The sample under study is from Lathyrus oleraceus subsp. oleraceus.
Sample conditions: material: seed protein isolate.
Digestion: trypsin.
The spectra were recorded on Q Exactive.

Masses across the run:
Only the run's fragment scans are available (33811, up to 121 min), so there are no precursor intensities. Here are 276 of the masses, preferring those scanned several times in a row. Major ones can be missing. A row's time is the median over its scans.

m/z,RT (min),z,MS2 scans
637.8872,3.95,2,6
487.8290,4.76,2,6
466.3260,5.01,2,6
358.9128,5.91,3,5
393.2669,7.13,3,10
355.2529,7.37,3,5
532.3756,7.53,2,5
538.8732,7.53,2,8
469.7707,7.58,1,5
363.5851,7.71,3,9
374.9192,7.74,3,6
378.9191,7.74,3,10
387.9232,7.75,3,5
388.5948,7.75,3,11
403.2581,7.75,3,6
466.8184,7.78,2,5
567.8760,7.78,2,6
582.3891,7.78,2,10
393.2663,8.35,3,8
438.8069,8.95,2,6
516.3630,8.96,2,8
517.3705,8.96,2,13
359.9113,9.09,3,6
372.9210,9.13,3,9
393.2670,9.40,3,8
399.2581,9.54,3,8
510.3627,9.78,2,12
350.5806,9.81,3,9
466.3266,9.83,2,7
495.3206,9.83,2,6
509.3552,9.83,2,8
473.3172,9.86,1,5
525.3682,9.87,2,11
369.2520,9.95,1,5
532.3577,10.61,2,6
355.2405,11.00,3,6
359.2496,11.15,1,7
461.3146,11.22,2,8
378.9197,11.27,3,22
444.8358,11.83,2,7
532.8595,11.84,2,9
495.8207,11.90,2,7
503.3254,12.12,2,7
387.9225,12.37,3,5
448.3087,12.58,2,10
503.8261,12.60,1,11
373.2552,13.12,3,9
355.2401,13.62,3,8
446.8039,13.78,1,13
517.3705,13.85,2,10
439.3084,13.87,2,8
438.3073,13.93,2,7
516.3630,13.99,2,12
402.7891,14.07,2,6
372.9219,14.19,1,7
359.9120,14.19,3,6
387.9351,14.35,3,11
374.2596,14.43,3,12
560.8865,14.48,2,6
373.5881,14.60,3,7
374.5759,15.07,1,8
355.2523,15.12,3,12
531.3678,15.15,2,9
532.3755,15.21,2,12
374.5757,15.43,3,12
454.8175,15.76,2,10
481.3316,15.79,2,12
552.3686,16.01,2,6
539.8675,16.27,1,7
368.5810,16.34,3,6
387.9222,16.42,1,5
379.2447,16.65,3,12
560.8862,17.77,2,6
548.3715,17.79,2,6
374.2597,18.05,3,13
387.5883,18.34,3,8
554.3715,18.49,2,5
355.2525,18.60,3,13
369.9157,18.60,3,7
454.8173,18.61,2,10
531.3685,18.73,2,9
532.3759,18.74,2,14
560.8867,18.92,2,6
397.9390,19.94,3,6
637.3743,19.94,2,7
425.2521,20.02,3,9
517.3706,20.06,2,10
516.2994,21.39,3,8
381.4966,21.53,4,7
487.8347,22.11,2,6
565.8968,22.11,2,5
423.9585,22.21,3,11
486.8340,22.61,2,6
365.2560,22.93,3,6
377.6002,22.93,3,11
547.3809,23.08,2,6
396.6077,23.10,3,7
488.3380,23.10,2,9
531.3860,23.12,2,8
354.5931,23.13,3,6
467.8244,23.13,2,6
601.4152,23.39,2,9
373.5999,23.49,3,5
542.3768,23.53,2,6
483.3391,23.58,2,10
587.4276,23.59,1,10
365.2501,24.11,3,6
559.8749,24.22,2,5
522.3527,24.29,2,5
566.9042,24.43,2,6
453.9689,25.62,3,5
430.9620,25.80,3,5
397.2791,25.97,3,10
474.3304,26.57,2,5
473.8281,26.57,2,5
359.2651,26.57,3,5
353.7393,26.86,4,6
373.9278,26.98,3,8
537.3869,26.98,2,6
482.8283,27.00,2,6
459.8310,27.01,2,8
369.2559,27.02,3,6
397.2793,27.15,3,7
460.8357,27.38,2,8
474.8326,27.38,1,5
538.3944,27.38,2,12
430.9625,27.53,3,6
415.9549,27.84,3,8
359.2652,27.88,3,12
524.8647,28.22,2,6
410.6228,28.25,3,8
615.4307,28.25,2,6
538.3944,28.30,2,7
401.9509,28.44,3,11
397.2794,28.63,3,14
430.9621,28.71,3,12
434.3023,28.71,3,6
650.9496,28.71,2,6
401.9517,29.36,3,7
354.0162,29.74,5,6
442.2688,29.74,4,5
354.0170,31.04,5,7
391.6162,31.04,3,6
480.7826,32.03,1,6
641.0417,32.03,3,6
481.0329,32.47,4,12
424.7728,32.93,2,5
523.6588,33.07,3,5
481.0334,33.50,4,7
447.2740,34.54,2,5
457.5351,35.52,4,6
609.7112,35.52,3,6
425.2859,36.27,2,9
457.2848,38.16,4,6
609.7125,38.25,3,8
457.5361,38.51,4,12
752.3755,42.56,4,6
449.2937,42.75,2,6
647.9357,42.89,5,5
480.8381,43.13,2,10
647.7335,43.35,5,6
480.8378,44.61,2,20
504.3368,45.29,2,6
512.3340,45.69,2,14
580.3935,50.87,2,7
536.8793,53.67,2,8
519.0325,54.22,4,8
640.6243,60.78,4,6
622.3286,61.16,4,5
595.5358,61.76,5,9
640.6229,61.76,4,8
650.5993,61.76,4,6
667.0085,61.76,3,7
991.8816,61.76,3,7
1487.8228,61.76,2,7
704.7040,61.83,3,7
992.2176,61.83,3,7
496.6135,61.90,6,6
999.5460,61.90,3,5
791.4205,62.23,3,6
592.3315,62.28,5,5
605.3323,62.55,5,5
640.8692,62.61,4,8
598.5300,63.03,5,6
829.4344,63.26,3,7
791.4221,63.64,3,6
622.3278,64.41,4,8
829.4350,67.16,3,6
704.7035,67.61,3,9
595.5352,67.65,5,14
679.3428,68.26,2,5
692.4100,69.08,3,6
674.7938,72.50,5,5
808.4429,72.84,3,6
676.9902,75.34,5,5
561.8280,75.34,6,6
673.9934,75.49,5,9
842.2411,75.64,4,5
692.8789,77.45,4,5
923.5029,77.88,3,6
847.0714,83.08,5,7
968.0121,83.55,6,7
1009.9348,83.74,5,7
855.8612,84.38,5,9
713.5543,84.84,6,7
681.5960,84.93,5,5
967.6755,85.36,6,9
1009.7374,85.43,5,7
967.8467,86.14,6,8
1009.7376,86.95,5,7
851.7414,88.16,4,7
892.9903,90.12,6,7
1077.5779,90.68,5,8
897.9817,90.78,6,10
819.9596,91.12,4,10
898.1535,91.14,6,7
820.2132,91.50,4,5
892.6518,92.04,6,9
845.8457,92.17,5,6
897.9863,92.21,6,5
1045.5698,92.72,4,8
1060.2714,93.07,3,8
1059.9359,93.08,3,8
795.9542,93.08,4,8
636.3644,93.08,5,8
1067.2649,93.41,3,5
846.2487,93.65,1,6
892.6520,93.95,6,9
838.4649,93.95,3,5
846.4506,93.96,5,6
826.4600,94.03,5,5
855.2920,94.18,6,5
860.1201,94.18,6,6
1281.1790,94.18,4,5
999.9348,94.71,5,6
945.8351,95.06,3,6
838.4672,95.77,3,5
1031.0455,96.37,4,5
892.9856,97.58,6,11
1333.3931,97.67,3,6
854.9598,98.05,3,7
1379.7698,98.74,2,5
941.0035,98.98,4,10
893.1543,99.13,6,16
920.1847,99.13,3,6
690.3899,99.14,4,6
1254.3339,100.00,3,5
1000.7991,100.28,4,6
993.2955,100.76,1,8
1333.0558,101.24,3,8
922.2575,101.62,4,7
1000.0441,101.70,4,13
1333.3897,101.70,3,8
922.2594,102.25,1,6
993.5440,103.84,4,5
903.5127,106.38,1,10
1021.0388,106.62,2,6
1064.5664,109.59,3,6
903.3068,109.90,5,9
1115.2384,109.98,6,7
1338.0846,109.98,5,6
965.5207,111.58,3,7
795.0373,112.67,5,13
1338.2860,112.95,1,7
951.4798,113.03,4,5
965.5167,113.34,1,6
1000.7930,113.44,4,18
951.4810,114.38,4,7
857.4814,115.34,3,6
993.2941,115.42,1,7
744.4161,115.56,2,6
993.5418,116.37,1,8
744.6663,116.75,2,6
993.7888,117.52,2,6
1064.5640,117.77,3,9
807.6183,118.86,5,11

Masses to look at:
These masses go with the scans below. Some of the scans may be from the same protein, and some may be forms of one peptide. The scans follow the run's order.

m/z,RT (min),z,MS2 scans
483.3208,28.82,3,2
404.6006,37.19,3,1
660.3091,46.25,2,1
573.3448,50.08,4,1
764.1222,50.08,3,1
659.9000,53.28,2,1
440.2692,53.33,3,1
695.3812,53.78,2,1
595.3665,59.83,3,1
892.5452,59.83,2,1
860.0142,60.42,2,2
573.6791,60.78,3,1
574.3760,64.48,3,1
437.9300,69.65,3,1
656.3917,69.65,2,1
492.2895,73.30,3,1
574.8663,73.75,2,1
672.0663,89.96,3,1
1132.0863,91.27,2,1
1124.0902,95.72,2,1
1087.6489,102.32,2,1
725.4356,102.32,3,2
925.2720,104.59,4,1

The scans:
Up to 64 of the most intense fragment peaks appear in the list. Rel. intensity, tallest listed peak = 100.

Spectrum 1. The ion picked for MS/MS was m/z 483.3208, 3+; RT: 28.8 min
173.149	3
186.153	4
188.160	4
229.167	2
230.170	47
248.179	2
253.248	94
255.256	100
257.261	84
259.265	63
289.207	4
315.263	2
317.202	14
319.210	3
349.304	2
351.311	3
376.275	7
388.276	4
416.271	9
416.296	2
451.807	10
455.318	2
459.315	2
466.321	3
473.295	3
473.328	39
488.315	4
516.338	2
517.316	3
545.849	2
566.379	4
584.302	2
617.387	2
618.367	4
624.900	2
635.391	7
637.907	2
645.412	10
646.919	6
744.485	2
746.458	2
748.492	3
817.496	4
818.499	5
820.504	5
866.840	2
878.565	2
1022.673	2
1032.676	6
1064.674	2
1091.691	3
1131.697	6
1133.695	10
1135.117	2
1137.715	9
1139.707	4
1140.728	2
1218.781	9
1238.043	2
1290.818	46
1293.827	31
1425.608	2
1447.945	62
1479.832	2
Likeliest peptide: (+229.16)-SVTTK(+229.16)PK(+229.16), 90%
From: H15 domain-containing protein (KIW84_061567, A0A9D4W4K6)
Matched peaks: 230.170 = whole tag, 289.207 = a1+, 317.202 = b1+, 376.275 = y1+, 388.276 = a2+, 416.271 = b2+, 455.318 = y2-H2O+, 466.321 = y4++, 473.328 = y2+, 488.315 = b5++, 517.316 = b3+, 566.379 = y6++, 618.367 = b4+, 1032.676 = y5+, 1447.945 = precursor+

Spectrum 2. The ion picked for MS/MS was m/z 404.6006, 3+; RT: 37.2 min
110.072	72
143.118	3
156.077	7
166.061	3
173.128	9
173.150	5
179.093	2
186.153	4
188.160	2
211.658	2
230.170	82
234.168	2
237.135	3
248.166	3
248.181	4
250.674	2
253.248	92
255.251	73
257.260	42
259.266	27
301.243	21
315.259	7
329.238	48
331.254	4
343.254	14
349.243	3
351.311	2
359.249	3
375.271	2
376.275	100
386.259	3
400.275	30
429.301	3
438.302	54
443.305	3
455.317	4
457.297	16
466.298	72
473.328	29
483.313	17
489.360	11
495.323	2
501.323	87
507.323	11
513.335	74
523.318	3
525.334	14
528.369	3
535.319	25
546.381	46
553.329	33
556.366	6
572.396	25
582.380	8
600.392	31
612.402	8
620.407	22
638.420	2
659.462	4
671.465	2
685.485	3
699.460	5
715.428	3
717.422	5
Likeliest peptide: (+229.16)-VHSLGLK(+229.16), 90%
From: Alpha-galactosidase (KIW84_052758, A0A9D4WSZ9)
Matched peaks: 110.072 = immonium H, 230.170 = whole tag, 301.243 = a1+, 329.238 = b1+, 359.249 = y1-NH3+, 376.275 = y1+, 438.302 = a2+, 466.298 = b2+, 489.360 = y2+, 525.334 = a3+, 528.369 = y3-H2O+, 535.319 = b3-H2O+, 546.381 = y3+, 553.329 = b3+, 659.462 = y4+
Likely also present: (+229.16)-LGTVVHK(+229.16) (3+), giving 400.275 = b2+, 501.323 = b3+, 513.335 = y2+, 600.392 = b4+, 612.402 = y3+, 699.460 = b5+

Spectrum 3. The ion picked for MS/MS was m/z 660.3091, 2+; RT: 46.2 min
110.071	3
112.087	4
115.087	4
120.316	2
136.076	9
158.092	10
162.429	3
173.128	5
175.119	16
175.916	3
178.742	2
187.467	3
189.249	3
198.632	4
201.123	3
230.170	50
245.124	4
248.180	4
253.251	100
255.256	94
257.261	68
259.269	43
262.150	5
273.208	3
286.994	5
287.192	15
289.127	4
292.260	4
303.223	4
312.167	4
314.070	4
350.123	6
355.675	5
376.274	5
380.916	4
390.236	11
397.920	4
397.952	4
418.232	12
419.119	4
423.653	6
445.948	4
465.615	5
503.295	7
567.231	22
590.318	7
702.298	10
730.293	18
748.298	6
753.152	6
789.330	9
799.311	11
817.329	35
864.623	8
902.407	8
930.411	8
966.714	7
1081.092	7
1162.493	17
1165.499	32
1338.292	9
Likeliest peptide: [+229.1629]-GMC[+45.9877]YSLQSR, 90%
From: dihydroxy-acid dehydratase (KIW84_014941, A0A9D5BNY2)
Matched peaks: 112.087 = immonium R-NH3, 136.076 = immonium Y, 158.092 = y1-NH3+, 175.119 = y1+, 230.170 = whole tag, 245.124 = y2-NH3+, 262.150 = y2+, 287.192 = b1+, 390.236 = a2+, 418.232 = b2+, 503.295 = y4+, 567.231 = b3+, 590.318 = y5+, 702.298 = a4+, 730.293 = b4+, 789.330 = a5+, 799.311 = b5-H2O+, 817.329 = b5+, 930.411 = b6+

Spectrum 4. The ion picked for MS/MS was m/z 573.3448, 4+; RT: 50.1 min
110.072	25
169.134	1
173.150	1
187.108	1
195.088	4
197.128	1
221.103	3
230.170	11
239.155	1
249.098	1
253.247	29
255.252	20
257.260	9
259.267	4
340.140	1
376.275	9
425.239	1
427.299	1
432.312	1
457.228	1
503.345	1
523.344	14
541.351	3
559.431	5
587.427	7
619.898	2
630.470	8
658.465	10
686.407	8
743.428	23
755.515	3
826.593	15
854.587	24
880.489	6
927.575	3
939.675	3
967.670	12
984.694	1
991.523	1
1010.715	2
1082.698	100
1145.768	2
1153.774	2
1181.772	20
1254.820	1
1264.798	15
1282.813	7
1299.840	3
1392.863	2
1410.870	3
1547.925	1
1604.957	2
Likeliest peptide: (+229.16)-K(+229.16)APVIDVTQHGYFK(+229.16), 99%
From: 60S ribosomal protein L27a-3 (KIW84_053421, A0A9D4WSY8)
Matched peaks: 110.072 = immonium H, 169.134 = int(PV-CO), 195.088 = int(HG), 197.128 = int(PV), 230.170 = whole tag, 376.275 = y1+, 425.239 = int(PVID), 523.344 = y2+, 559.431 = a1+, 587.427 = b1+, 630.470 = a2+, 658.465 = b2+, 686.407 = y3+, 743.428 = y4+, 755.515 = b3+, 826.593 = a4+, 854.587 = b4+, 880.489 = y5+, 939.675 = a5+, 967.670 = b5+, 991.523 = y6-NH3+, 1082.698 = b6+, 1153.774 = a7+, 1181.772 = b7+, 1254.820 = a8+, 1264.798 = b8-H2O+, 1282.813 = b8+, 1392.863 = b9-H2O+, 1410.870 = b9+, 1547.925 = b10+, 1604.957 = b11+

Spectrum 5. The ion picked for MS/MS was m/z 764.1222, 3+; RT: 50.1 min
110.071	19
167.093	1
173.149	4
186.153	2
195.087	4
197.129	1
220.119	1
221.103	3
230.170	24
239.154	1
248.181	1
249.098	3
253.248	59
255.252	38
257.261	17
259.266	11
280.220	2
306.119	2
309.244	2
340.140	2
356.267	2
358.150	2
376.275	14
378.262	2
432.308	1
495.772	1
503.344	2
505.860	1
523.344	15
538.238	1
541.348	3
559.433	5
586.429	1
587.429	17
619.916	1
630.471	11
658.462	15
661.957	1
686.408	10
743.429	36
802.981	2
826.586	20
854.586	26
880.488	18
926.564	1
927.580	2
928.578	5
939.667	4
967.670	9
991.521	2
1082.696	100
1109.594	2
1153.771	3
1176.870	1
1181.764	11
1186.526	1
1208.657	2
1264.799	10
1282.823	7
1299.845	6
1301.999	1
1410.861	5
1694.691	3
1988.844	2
Same neutral mass as scan 4, at another charge and at about the same time. Recurring here: scan 4's b7+, b8+, b9+, y1+, y2+, y3+, y4+ and y5+.
Likeliest peptide: (+229.16)-K(+229.16)APVIDVTQHGYFK(+229.16), 99%
From: 60S ribosomal protein L27a-3 (KIW84_053421, A0A9D4WSY8)
Matched peaks: 110.071 = immonium H, 167.093 = int(HG-CO), 195.087 = int(HG), 197.129 = int(PV), 230.170 = whole tag, 358.150 = int(HGY), 376.275 = y1+, 378.262 = b3++, 523.344 = y2+, 559.433 = a1+, 587.429 = b1+, 630.471 = a2+, 658.462 = b2+, 686.408 = y3+, 743.429 = y4+, 802.981 = b11++, 826.586 = a4+, 854.586 = b4+, 880.488 = y5+, 967.670 = b5+, 991.521 = y6-NH3+, 1082.696 = b6+, 1109.594 = y7+, 1153.771 = a7+, 1181.764 = b7+, 1208.657 = y8+, 1264.799 = b8-H2O+, 1282.823 = b8+, 1410.861 = b9+

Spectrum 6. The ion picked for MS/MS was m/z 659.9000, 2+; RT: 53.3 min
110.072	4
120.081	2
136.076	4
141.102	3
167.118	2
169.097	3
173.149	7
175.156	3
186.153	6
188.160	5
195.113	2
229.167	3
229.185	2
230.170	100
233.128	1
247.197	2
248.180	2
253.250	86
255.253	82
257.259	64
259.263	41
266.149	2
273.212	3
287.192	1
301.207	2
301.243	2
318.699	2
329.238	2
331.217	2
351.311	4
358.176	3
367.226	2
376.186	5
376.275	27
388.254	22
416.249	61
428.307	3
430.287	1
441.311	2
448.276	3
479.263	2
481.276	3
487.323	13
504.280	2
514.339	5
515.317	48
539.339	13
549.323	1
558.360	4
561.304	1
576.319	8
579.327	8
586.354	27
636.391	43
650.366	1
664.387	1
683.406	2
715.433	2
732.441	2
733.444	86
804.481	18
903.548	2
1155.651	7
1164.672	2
Likeliest peptide: (+229.16)-WVAPPYK(+229.16), 99%
From: dihydroxy-acid dehydratase (KIW84_014941, A0A9D5BNY2)
Matched peaks: 136.076 = immonium Y, 141.102 = int(AP-CO), 167.118 = int(PP-CO), 169.097 = int(AP), 195.113 = int(PP), 230.170 = whole tag, 266.149 = int(APP), 358.176 = int(PPY), 367.226 = y4++, 376.275 = y1+, 388.254 = a1+, 416.249 = b1+, 487.323 = a2+, 515.317 = b2+, 539.339 = y2+, 558.360 = a3+, 586.354 = b3+, 636.391 = y3+, 683.406 = b4+, 715.433 = y4-H2O+, 733.444 = y4+, 804.481 = y5+, 903.548 = y6+

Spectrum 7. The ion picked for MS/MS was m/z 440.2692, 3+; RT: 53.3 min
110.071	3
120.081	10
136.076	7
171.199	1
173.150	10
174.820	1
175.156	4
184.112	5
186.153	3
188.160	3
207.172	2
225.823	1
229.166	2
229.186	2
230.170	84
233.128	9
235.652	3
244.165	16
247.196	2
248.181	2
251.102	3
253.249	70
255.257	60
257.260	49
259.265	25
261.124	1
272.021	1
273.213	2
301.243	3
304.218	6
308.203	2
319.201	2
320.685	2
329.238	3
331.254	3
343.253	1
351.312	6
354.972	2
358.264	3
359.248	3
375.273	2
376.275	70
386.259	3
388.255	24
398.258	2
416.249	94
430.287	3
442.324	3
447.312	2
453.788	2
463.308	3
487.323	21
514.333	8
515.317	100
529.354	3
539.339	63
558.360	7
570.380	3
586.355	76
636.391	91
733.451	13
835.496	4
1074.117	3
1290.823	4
The same neutral mass as scan 6, at another charge and at about the same time. The peaks in common include scan 6's b1+, b2+, b3+, y1+, y2+, y3+ and y4+.
Likeliest peptide: (+229.16)-WVAPPYK(+229.16), 99%
From: dihydroxy-acid dehydratase (KIW84_014941, A0A9D5BNY2)
Matched peaks: 136.076 = immonium Y, 230.170 = whole tag, 233.128 = int(PY-CO), 261.124 = int(PY), 358.264 = y1-H2O+, 359.248 = y1-NH3+, 376.275 = y1+, 388.255 = a1+, 416.249 = b1+, 487.323 = a2+, 515.317 = b2+, 539.339 = y2+, 558.360 = a3+, 586.355 = b3+, 636.391 = y3+, 733.451 = y4+

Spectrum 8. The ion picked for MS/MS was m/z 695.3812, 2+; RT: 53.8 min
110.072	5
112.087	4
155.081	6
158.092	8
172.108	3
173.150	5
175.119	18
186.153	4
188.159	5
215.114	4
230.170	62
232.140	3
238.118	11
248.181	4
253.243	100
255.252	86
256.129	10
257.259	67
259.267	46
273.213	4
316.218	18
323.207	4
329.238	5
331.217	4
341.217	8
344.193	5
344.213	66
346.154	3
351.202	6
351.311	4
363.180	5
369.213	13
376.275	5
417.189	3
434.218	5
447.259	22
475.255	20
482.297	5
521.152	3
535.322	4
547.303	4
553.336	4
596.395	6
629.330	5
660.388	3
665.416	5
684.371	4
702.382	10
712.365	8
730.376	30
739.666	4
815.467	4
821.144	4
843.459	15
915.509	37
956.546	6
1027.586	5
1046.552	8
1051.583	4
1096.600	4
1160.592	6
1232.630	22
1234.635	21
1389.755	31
Likeliest peptide: (+229.16)-NMPGTIIAMGR, 99%
From: dihydroxy-acid dehydratase (KIW84_014941, A0A9D5BNY2)
Matched peaks: 112.087 = immonium R-NH3, 158.092 = y1-NH3+, 175.119 = y1+, 215.114 = y2-NH3+, 230.170 = whole tag, 232.140 = y2+, 238.118 = int(PGT-H2O), 256.129 = int(PGT), 316.218 = a1+, 344.213 = b1+, 346.154 = y3-NH3+, 363.180 = y3+, 369.213 = int(PGTI), 417.189 = y4-NH3+, 434.218 = y4+, 447.259 = a2+, 475.255 = b2+, 482.297 = int(PGTII), 547.303 = y5+, 553.336 = int(PGTIIA), 629.330 = b4+, 660.388 = y6+, 702.382 = a5+, 712.365 = b5-H2O+, 730.376 = b5+, 815.467 = a6+, 843.459 = b6+, 915.509 = y9+, 956.546 = b7+, 1027.586 = b8+, 1046.552 = y10+, 1389.755 = precursor+

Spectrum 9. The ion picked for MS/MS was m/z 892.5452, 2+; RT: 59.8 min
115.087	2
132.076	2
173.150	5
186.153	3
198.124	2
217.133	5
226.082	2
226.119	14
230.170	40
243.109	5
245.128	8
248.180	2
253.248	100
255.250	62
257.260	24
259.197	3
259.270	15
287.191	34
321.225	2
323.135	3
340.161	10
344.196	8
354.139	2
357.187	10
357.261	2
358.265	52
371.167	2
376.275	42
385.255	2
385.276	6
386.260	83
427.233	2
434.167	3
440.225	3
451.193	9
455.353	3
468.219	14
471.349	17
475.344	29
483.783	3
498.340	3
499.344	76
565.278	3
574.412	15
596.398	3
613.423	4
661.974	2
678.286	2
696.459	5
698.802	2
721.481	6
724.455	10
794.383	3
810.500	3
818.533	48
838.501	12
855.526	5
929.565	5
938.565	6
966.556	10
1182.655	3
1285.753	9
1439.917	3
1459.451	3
Likeliest peptide: (+229.16)-GVLPQNQPFVVK(+229.16), 99%
From: 60S ribosomal protein L27a-3 (KIW84_053421, A0A9D4WSY8)
Matched peaks: 198.124 = int(PQ-CO), 217.133 = int(PF-CO), 226.119 = int(PQ), 230.170 = whole tag, 243.109 = int(QN), 245.128 = int(PF), 259.197 = a1+, 287.191 = b1+, 340.161 = int(PQN), 344.196 = int(PFV), 358.265 = a2+, 371.167 = int(QNQ), 376.275 = y1+, 386.260 = b2+, 468.219 = int(PQNQ), 471.349 = a3+, 475.344 = y2+, 499.344 = b3+, 574.412 = y3+, 596.398 = b4+, 696.459 = a5+, 721.481 = y4+, 724.455 = b5+, 810.500 = a6+, 818.533 = y5+, 838.501 = b6+, 929.565 = y6-NH3+, 938.565 = a7+, 966.556 = b7+, 1285.753 = y9+

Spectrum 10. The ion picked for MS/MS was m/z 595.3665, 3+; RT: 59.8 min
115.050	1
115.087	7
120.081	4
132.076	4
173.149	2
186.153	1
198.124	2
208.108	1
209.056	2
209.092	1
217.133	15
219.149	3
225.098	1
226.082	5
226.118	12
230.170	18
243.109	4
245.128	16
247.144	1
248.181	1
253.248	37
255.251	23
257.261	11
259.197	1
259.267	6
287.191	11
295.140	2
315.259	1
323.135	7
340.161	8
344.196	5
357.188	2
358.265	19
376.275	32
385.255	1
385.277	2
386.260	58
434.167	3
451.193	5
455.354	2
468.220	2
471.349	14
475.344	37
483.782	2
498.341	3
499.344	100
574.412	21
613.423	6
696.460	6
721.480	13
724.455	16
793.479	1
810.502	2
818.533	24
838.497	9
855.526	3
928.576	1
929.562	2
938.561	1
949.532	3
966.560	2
Same neutral mass as scan 9, at another charge and at about the same time. The peaks in common include that scan's b5+, b6+, b7+, y1+, y2+, y3+, y4+ and y5+.
Likeliest peptide: (+229.16)-GVLPQNQPFVVK(+229.16), 99%
From: 60S ribosomal protein L27a-3 (KIW84_053421, A0A9D4WSY8)
Matched peaks: 120.081 = immonium F, 198.124 = int(PQ-CO), 217.133 = int(PF-CO), 219.149 = int(FV-CO), 226.118 = int(PQ), 230.170 = whole tag, 243.109 = int(QN), 245.128 = int(PF), 247.144 = int(FV), 259.197 = a1+, 287.191 = b1+, 340.161 = int(PQN), 344.196 = int(PFV), 358.265 = a2+, 376.275 = y1+, 386.260 = b2+, 468.220 = int(PQNQ), 471.349 = a3+, 475.344 = y2+, 499.344 = b3+, 574.412 = y3+, 696.460 = a5+, 721.480 = y4+, 724.455 = b5+, 810.502 = a6+, 818.533 = y5+, 838.497 = b6+, 929.562 = y6-NH3+, 938.561 = a7+, 949.532 = b7-NH3+, 966.560 = b7+

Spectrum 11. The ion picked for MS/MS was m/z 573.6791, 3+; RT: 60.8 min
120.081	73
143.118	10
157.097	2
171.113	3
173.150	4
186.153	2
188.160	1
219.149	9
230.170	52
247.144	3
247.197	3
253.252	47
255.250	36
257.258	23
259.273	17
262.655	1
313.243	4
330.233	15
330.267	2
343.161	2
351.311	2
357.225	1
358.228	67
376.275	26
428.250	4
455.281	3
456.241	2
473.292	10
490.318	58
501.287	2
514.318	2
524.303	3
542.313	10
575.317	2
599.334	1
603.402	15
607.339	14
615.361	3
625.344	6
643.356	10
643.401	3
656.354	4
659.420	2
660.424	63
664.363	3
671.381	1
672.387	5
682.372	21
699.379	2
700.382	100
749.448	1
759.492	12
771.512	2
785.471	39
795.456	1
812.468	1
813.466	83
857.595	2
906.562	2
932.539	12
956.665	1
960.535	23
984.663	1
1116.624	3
Likeliest peptide: (+229.16)-QPSTGLFVGLNK(+229.16), 99%
From: 60S ribosomal protein L36 (KIW84_065354, A0A9D5A9M6)
Matched peaks: 120.081 = immonium F, 143.118 = int(GL-CO), 157.097 = int(VG), 171.113 = int(GL), 219.149 = int(FV-CO), 230.170 = whole tag, 247.144 = int(FV), 330.233 = a1+, 343.161 = int(PSTG), 358.228 = b1+, 376.275 = y1+, 455.281 = b2+, 473.292 = y2-NH3+, 490.318 = y2+, 514.318 = a3+, 524.303 = b3-H2O+, 542.313 = b3+, 603.402 = y3+, 615.361 = a4+, 625.344 = b4-H2O+, 643.356 = b4+, 643.401 = y4-NH3+, 660.424 = y4+, 672.387 = a5+, 682.372 = b5-H2O+, 700.382 = b5+, 759.492 = y5+, 785.471 = a6+, 795.456 = b6-H2O+, 813.466 = b6+, 906.562 = y6+, 932.539 = a7+, 960.535 = b7+, 1116.624 = b9+

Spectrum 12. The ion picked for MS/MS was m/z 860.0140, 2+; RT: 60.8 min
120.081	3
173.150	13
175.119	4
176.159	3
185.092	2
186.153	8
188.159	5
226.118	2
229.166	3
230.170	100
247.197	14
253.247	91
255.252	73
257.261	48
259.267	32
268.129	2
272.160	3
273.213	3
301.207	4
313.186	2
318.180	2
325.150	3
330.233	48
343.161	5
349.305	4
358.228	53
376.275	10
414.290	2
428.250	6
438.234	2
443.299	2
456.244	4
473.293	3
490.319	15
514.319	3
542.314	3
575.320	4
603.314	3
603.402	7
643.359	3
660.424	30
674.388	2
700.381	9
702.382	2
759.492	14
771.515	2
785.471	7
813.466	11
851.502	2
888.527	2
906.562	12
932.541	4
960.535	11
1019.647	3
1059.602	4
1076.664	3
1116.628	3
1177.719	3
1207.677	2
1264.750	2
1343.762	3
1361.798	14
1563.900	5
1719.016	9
The same neutral mass as scan 11, at another charge and at about the same time. Shared peaks include that scan's b7+, b9+, y1+, y2+, y3+, y4+, y5+ and y6+.
Likeliest peptide: (+229.16)-QPSTGLFVGLNK(+229.16), 99%
From: 60S ribosomal protein L36 (KIW84_065354, A0A9D5A9M6)
Matched peaks: 120.081 = immonium F, 230.170 = whole tag, 272.160 = int(TGL), 318.180 = int(GLF), 330.233 = a1+, 343.161 = int(PSTG), 358.228 = b1+, 376.275 = y1+, 456.244 = int(PSTGL), 473.293 = y2-NH3+, 490.319 = y2+, 514.319 = a3+, 542.314 = b3+, 603.314 = int(PSTGLF), 603.402 = y3+, 643.359 = b4+, 660.424 = y4+, 700.381 = b5+, 759.492 = y5+, 785.471 = a6+, 813.466 = b6+, 851.502 = precursor-NH3++, 906.562 = y6+, 932.541 = a7+, 960.535 = b7+, 1019.647 = y7+, 1059.602 = b8+, 1076.664 = y8+, 1116.628 = b9+, 1177.719 = y9+, 1264.750 = y10+, 1343.762 = b11+, 1361.798 = y11+, 1719.016 = precursor+

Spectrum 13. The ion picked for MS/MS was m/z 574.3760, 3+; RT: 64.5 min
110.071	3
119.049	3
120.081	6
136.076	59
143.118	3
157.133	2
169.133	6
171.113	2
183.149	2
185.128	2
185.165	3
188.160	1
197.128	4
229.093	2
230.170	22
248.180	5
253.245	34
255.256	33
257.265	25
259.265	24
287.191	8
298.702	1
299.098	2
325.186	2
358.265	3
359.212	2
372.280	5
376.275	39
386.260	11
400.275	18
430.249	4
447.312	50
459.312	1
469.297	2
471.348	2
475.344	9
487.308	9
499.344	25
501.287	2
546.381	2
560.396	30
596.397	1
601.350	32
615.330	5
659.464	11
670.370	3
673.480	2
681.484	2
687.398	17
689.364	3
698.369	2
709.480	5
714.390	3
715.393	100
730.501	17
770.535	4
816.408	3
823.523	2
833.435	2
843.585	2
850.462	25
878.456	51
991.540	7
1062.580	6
Likeliest peptide: (+229.16)-GVLPLNQPVVVK(+229.16), 90%
From: a variant or close relative of 60S ribosomal protein L27a-3 (KIW84_053421, A0A9D4WSY8)
Matched peaks: 230.170 = whole tag, 287.191 = b1+, 358.265 = a2+, 376.275 = y1+, 386.260 = b2+, 471.348 = a3+, 475.344 = y2+, 499.344 = b3+, 596.397 = b4+, 673.480 = y4+, 681.484 = a5+, 709.480 = b5+, 770.535 = y5+, 823.523 = b6+
Likely also present: (+229.16)-GISNNYIAVLAK(+229.16) (3+), giving 400.275 = b2+, 447.312 = y2+, 487.308 = b3+, 560.396 = y3+, 601.350 = b4+, 659.464 = y4+, 715.393 = b5+, 730.501 = y5+, 843.585 = y6+, 878.456 = b6+, 991.540 = b7+, 1062.580 = b8+

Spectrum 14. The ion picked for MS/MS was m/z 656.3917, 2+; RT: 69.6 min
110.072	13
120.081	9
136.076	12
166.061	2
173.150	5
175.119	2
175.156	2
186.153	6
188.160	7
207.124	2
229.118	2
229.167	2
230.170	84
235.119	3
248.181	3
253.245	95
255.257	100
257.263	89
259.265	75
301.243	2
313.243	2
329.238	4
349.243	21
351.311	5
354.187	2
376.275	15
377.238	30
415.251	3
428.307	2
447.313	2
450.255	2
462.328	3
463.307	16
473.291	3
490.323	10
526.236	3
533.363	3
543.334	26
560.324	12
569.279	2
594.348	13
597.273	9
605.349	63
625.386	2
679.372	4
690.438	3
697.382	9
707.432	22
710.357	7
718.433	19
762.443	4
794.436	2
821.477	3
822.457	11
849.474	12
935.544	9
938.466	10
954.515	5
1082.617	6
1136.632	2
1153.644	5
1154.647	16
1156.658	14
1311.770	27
Likeliest peptide: (+229.16)-FLDLMSK(+229.16), 99%
From: Calcium-binding protein cml13 (KIW84_025253, A0A9D5B8R2)
Matched peaks: 120.081 = immonium F, 230.170 = whole tag, 349.243 = a1+, 376.275 = y1+, 377.238 = b1+, 462.328 = a2+, 463.307 = y2+, 490.323 = b2+, 594.348 = y3+, 605.349 = b3+, 690.438 = a4+, 707.432 = y4+, 718.433 = b4+, 821.477 = a5+, 822.457 = y5+, 849.474 = b5+, 935.544 = y6+, 1311.770 = precursor+

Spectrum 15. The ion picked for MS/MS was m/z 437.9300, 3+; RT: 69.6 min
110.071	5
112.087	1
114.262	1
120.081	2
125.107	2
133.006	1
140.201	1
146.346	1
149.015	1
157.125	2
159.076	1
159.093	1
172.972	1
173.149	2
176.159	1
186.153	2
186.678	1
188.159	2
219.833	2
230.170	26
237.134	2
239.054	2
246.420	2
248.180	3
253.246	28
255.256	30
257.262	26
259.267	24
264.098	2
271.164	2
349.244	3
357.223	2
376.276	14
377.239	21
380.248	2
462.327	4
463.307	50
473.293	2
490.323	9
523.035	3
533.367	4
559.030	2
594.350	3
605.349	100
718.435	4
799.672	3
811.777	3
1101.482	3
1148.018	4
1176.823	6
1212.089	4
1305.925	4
The same neutral mass as scan 14, at another charge and at about the same time. The peaks in common include that scan's b1+, b2+, b3+, b4+, y1+, y2+ and y3+.
Likeliest peptide: (+229.16)-FLDLMSK(+229.16), 99%
From: Calcium-binding protein cml13 (KIW84_025253, A0A9D5B8R2)
Matched peaks: 120.081 = immonium F, 230.170 = whole tag, 349.244 = a1+, 376.276 = y1+, 377.239 = b1+, 462.327 = a2+, 463.307 = y2+, 490.323 = b2+, 594.350 = y3+, 605.349 = b3+, 718.435 = b4+

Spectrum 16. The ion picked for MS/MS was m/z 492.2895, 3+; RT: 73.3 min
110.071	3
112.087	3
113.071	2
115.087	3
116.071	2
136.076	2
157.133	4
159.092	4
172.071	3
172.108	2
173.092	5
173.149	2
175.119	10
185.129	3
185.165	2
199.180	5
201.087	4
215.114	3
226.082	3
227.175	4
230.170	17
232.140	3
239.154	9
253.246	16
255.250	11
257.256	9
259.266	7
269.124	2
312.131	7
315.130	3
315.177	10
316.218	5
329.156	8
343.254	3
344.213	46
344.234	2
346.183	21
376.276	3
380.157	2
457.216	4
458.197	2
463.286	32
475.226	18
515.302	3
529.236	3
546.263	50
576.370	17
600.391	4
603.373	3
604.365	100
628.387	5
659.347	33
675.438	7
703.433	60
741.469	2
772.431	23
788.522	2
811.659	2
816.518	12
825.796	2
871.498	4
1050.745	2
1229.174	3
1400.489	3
Likeliest peptide: (+229.16)-NFLVLLAENGR, 99%
From: ATP synthase subunit O, mitochondrial (KIW84_055786, A0A9D5AKD5)
Matched peaks: 112.087 = immonium R-NH3, 157.133 = int(LA-CO), 172.071 = int(NG), 173.092 = int(AE-CO), 175.119 = y1+, 185.129 = int(LA), 199.180 = int(LL-CO), 201.087 = int(AE), 215.114 = y2-NH3+, 227.175 = int(LL), 230.170 = whole tag, 232.140 = y2+, 315.130 = int(AEN), 316.218 = a1+, 329.156 = y3-NH3+, 344.213 = b1+, 346.183 = y3+, 457.216 = y4-H2O+, 458.197 = y4-NH3+, 463.286 = a2+, 475.226 = y4+, 529.236 = y5-NH3+, 546.263 = y5+, 576.370 = a3+, 604.365 = b3+, 659.347 = y6+, 675.438 = a4+, 703.433 = b4+, 772.431 = y7+, 788.522 = a5+, 816.518 = b5+, 871.498 = y8+

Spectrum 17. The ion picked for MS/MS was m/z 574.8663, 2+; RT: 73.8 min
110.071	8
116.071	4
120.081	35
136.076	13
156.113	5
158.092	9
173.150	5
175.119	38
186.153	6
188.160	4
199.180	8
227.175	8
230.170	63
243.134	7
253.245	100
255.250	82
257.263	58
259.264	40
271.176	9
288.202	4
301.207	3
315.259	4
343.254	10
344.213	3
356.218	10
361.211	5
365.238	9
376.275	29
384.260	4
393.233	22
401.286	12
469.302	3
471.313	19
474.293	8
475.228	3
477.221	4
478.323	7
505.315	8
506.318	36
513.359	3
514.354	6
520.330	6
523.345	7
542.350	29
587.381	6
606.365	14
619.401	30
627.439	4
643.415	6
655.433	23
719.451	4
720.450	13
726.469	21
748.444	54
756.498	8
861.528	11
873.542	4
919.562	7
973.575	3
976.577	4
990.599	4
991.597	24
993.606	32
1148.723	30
Likeliest peptide: (+229.16)-YLLELLR, 99%
From: dihydroxy-acid dehydratase (KIW84_014941, A0A9D5BNY2)
Matched peaks: 136.076 = immonium Y, 158.092 = y1-NH3+, 175.119 = y1+, 230.170 = whole tag, 271.176 = y2-NH3+, 288.202 = y2+, 356.218 = int(LLE), 365.238 = a1+, 384.260 = y3-NH3+, 393.233 = b1+, 401.286 = y3+, 469.302 = int(LLEL), 478.323 = a2+, 506.318 = b2+, 619.401 = b3+, 643.415 = y5+, 720.450 = a4+, 748.444 = b4+, 756.498 = y6+, 861.528 = b5+, 1148.723 = precursor+

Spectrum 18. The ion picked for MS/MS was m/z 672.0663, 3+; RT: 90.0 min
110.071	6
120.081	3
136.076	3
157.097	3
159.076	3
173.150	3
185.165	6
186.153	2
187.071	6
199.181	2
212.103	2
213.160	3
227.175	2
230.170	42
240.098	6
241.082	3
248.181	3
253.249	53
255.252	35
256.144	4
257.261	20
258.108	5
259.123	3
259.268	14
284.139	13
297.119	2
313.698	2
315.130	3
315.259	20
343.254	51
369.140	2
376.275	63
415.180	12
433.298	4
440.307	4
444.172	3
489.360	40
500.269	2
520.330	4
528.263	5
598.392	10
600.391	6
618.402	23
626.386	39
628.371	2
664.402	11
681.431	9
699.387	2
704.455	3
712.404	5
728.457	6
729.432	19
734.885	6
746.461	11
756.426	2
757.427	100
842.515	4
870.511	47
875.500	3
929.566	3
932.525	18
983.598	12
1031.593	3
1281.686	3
Likeliest peptide: (+229.16)-IPWMILVGEQEIK(+229.16), 99%
From: Anticodon-binding domain-containing protein (KIW84_062289, A0A9D4W8E6)
Matched peaks: 157.097 = int(VG), 159.076 = int(GE-CO), 185.165 = int(LV-CO), 187.071 = int(GE), 199.181 = int(IL-CO), 213.160 = int(LV), 227.175 = int(IL), 230.170 = whole tag, 240.098 = int(EQ-H2O), 256.144 = int(PW-CO), 258.108 = int(EQ), 284.139 = int(PW), 297.119 = int(GEQ-H2O), 315.130 = int(GEQ), 315.259 = a1+, 343.254 = b1+, 376.275 = y1+, 415.180 = int(PWM), 440.307 = b2+, 444.172 = int(GEQE), 489.360 = y2+, 528.263 = int(PWMI), 598.392 = a3+, 600.391 = y3-H2O+, 618.402 = y3+, 626.386 = b3+, 728.457 = y4-H2O+, 729.432 = y4-NH3+, 746.461 = y4+, 757.427 = b4+, 842.515 = a5+, 870.511 = b5+, 875.500 = y5+, 932.525 = y6+, 983.598 = b6+, 1031.593 = y7+

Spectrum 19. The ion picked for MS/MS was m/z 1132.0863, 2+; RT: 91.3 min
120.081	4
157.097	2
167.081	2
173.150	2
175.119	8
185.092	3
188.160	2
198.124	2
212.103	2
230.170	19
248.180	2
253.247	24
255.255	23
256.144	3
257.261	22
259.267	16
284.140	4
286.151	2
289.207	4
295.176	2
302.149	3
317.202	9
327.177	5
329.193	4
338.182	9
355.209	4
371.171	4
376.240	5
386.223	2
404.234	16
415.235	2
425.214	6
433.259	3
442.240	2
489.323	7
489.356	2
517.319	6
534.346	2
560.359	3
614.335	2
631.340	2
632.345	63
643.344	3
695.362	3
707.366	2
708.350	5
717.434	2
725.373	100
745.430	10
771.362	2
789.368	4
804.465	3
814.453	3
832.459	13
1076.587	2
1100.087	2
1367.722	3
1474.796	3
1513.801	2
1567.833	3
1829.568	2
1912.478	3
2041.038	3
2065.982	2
Likeliest peptide: (+229.16)-SSIDISPFGLLDPWSPM(+15.99)R, 98%
From: Small heat shock protein, chloroplastic (HSP21, P09886)
Matched peaks: 120.081 = immonium F, 175.119 = y1+, 230.170 = whole tag, 289.207 = a1+, 302.149 = int(PFG), 317.202 = b1+, 355.209 = y3-CH4SO+, 371.171 = int(PWS), 376.240 = a2+, 386.223 = b2-H2O+, 404.234 = b2+, 415.235 = int(PFGL), 442.240 = y4-CH4SO+, 489.323 = a3+, 517.319 = b3+, 614.335 = b4-H2O+, 632.345 = b4+, 643.344 = int(PFGLLD), 717.434 = a5+, 725.373 = y6-CH4SO+, 745.430 = b5+, 771.362 = y6-H2O+, 789.368 = y6+, 804.465 = a6+, 814.453 = b6-H2O+, 832.459 = b6+, 1076.587 = b8+, 1100.087 = precursor-CH4SO++, 1474.796 = b12+, 1567.833 = y14-CH4SO+

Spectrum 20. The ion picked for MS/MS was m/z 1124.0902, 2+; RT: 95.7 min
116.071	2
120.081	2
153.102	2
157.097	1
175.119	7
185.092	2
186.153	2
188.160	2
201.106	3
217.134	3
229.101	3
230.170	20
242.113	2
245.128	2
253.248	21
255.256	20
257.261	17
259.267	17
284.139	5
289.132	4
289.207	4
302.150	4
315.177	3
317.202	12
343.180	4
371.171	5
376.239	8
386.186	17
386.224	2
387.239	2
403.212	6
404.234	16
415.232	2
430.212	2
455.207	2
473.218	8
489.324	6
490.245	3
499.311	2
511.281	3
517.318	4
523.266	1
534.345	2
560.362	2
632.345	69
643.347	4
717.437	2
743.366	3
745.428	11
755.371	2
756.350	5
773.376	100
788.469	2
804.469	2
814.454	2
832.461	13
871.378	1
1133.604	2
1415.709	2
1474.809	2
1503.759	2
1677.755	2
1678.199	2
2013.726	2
Against scan 19, this peptide measures about 15.99 Da lighter. Recurring here: that scan's b1+, b2+, b3+, b4+, b5+, b6+, b12+ and y1+. Moved by the same mass: scan 19's y6+ to 773.376.
Likeliest peptide: (+229.16)-SSIDISPFGLLDPWSPMR, 99%
From: Small heat shock protein, chloroplastic (HSP21, P09886)
Matched peaks: 120.081 = immonium F, 157.097 = int(SP-CO), 175.119 = y1+, 185.092 = int(SP), 201.106 = int(PM-CO), 217.134 = int(PF-CO), 229.101 = int(PM), 230.170 = whole tag, 245.128 = int(PF), 284.139 = int(PW), 289.132 = y2-NH3+, 289.207 = a1+, 302.150 = int(PFG), 317.202 = b1+, 371.171 = int(PWS), 376.239 = a2+, 386.186 = y3-NH3+, 386.224 = b2-H2O+, 403.212 = y3+, 404.234 = b2+, 415.232 = int(PFGL), 473.218 = y4-NH3+, 489.324 = a3+, 490.245 = y4+, 499.311 = b3-H2O+, 517.318 = b3+, 632.345 = b4+, 643.347 = int(PFGLLD), 717.437 = a5+, 743.366 = y13-NH3++, 745.428 = b5+, 755.371 = y6-H2O+, 756.350 = y6-NH3+, 773.376 = y6+, 804.469 = a6+, 814.454 = b6-H2O+, 832.461 = b6+, 871.378 = y7-NH3+, 1133.604 = b9+, 1415.709 = y12+, 1474.809 = b12+

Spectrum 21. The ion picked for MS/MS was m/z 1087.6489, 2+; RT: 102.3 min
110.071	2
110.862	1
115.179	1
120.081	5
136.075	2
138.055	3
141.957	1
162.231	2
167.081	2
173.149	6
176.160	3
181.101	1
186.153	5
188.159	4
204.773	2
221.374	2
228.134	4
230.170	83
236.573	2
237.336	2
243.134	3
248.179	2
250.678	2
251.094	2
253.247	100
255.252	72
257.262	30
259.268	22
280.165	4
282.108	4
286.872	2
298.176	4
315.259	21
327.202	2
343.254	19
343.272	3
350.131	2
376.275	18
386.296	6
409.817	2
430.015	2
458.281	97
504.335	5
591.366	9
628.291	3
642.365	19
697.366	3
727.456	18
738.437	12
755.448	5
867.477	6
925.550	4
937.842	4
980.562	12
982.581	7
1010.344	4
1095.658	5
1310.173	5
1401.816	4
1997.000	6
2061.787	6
Likeliest peptide: (+229.16)-IDPSILGGLVLEFSQK(+229.16), 99%
From: ATP synthase subunit O, mitochondrial (KIW84_055786, A0A9D5AKD5)
Matched peaks: 120.081 = immonium F, 228.134 = int(LGG), 230.170 = whole tag, 280.165 = int(PSI-H2O), 298.176 = int(PSI), 315.259 = a1+, 327.202 = int(GGLV), 343.254 = b1+, 376.275 = y1+, 458.281 = b2+, 504.335 = y2+, 591.366 = y3+, 642.365 = b4+, 727.456 = a5+, 738.437 = y4+, 755.448 = b5+, 867.477 = y5+, 925.550 = b7+, 980.562 = y6+, 982.581 = b8+, 1095.658 = b9+

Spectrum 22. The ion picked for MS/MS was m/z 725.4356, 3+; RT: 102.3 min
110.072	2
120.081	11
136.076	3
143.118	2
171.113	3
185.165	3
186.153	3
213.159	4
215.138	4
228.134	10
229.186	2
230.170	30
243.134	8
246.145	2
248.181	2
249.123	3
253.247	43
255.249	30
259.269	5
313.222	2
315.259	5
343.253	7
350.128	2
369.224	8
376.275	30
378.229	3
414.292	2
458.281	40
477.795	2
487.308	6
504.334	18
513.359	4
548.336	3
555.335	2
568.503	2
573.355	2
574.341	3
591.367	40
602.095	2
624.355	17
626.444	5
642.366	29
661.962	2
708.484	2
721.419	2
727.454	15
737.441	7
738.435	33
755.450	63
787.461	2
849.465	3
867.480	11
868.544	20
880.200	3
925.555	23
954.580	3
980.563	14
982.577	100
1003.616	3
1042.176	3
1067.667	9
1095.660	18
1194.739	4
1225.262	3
The same neutral mass as scan 21, at another charge and at about the same time. Recurring here: scan 21's b8+, b9+, y1+, y2+, y3+, y4+, y5+ and y6+.
Likeliest peptide: (+229.16)-IDPSILGGLVLEFSQK(+229.16), 99%
From: ATP synthase subunit O, mitochondrial (KIW84_055786, A0A9D5AKD5)
Matched peaks: 120.081 = immonium F, 143.118 = int(LG-CO), 171.113 = int(LG), 185.165 = int(LV-CO), 213.159 = int(LV), 215.138 = int(LE-CO), 228.134 = int(LGG), 230.170 = whole tag, 243.134 = int(LE), 315.259 = a1+, 343.253 = b1+, 376.275 = y1+, 458.281 = b2+, 487.308 = y2-NH3+, 504.334 = y2+, 555.335 = b3+, 573.355 = y3-H2O+, 574.341 = y3-NH3+, 591.367 = y3+, 624.355 = b4-H2O+, 642.366 = b4+, 727.454 = a5+, 737.441 = b5-H2O+, 738.435 = y4+, 755.450 = b5+, 849.465 = y5-H2O+, 867.480 = y5+, 925.555 = b7+, 954.580 = a8+, 980.563 = y6+, 982.577 = b8+, 1067.667 = a9+, 1095.660 = b9+, 1194.739 = b10+

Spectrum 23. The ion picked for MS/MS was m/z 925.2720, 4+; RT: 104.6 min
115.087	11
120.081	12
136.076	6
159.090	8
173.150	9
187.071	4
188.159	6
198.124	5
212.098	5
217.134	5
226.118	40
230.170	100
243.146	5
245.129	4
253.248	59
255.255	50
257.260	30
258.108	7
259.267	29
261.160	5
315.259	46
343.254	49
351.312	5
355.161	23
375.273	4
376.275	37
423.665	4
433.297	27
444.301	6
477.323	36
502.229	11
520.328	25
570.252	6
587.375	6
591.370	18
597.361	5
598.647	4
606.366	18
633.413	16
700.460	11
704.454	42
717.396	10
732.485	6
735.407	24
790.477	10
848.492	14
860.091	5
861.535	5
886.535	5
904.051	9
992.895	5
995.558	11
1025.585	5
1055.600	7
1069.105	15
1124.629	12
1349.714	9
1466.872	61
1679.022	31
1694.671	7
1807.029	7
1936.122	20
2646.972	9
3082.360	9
Likeliest peptide: (+229.16)-IPFLWVIRPDLVAGENSVLPQEFLEETK(+229.16), 99%
From: Glycosyltransferase (KIW84_022239, A0A9D4YEH6)
Matched peaks: 120.081 = immonium F, 159.090 = immonium W, 187.071 = int(GE), 198.124 = int(PQ-CO), 217.134 = int(PF-CO), 226.118 = int(PQ), 230.170 = whole tag, 245.129 = int(PF), 258.108 = int(QE), 261.160 = int(FL), 315.259 = a1+, 343.254 = b1+, 355.161 = int(PQE), 376.275 = y1+, 477.323 = y2+, 502.229 = int(PQEF), 587.375 = b3+, 606.366 = y3+, 700.460 = b4+, 717.396 = y4-H2O+, 735.407 = y4+, 790.477 = b11++, 848.492 = y5+, 886.535 = b5+, 904.051 = b14++, 995.558 = y6+, 1025.585 = b16++, 1069.105 = b17++, 1349.714 = y9+, 1466.872 = b10+, 1679.022 = b12+, 1936.122 = b15+

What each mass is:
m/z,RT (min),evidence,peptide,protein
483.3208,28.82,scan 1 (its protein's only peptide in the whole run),(+229.16)-SVTTK(+229.16)PK(+229.16),H15 domain-containing protein (A0A9D4W4K6) (rests on one peptide)
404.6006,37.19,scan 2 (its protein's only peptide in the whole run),(+229.16)-VHSLGLK(+229.16),Alpha-galactosidase (A0A9D4WSZ9) (rests on one peptide)
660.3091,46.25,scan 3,[+229.1629]-GMC[+45.9877]YSLQSR,dihydroxy-acid dehydratase (A0A9D5BNY2)
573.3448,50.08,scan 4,(+229.16)-K(+229.16)APVIDVTQHGYFK(+229.16),60S ribosomal protein L27a-3 (A0A9D4WSY8)
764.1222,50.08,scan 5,(+229.16)-K(+229.16)APVIDVTQHGYFK(+229.16),60S ribosomal protein L27a-3 (A0A9D4WSY8)
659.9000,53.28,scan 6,(+229.16)-WVAPPYK(+229.16),dihydroxy-acid dehydratase (A0A9D5BNY2)
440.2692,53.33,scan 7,(+229.16)-WVAPPYK(+229.16),dihydroxy-acid dehydratase (A0A9D5BNY2)
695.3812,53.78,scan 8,(+229.16)-NMPGTIIAMGR,dihydroxy-acid dehydratase (A0A9D5BNY2)
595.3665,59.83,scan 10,(+229.16)-GVLPQNQPFVVK(+229.16),60S ribosomal protein L27a-3 (A0A9D4WSY8)
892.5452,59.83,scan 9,(+229.16)-GVLPQNQPFVVK(+229.16),60S ribosomal protein L27a-3 (A0A9D4WSY8)
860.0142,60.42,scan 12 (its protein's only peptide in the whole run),(+229.16)-QPSTGLFVGLNK(+229.16),60S ribosomal protein L36 (A0A9D5A9M6) (rests on one peptide)
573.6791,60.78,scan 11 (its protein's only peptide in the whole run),(+229.16)-QPSTGLFVGLNK(+229.16),60S ribosomal protein L36 (A0A9D5A9M6) (rests on one peptide)
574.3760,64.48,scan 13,(+229.16)-GVLPLNQPVVVK(+229.16),a variant or close relative of 60S ribosomal protein L27a-3 (A0A9D4WSY8)
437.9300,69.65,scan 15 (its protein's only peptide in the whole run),(+229.16)-FLDLMSK(+229.16),Calcium-binding protein cml13 (A0A9D5B8R2) (rests on one peptide)
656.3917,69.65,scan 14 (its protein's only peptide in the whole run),(+229.16)-FLDLMSK(+229.16),Calcium-binding protein cml13 (A0A9D5B8R2) (rests on one peptide)
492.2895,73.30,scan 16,(+229.16)-NFLVLLAENGR,"ATP synthase subunit O, mitochondrial (A0A9D5AKD5)"
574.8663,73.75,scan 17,(+229.16)-YLLELLR,dihydroxy-acid dehydratase (A0A9D5BNY2)
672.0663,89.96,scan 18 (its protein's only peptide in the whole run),(+229.16)-IPWMILVGEQEIK(+229.16),Anticodon-binding domain-containing protein (A0A9D4W8E6) (rests on one peptide)
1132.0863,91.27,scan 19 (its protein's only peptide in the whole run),(+229.16)-SSIDISPFGLLDPWSPM(+15.99)R,HSP21 (rests on one peptide)
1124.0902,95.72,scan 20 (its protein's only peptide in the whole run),(+229.16)-SSIDISPFGLLDPWSPMR,HSP21 (rests on one peptide)
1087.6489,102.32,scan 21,(+229.16)-IDPSILGGLVLEFSQK(+229.16),"ATP synthase subunit O, mitochondrial (A0A9D5AKD5)"
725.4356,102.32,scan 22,(+229.16)-IDPSILGGLVLEFSQK(+229.16),"ATP synthase subunit O, mitochondrial (A0A9D5AKD5)"
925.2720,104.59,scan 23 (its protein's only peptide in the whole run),(+229.16)-IPFLWVIRPDLVAGENSVLPQEFLEETK(+229.16),Glycosyltransferase (A0A9D4YEH6) (rests on one peptide)

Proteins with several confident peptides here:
- Scans 3, 6, 7, 8 and 17: 4 peptides of dihydroxy-acid dehydratase (KIW84_014941, A0A9D5BNY2). These scans cover residues 159-167, 195-205, 307-313 and 597-603 of its 627 residues.
- Scans 4, 5, 9, 10 and 13: 3 peptides of 60S ribosomal protein L27a-3 (KIW84_053421, A0A9D4WSY8) or of its close relatives.
- Scans 16, 21 and 22: 2 peptides of ATP synthase subunit O, mitochondrial (KIW84_055786, A0A9D5AKD5). These scans cover residues 134-144 and 204-219 of its 244 residues.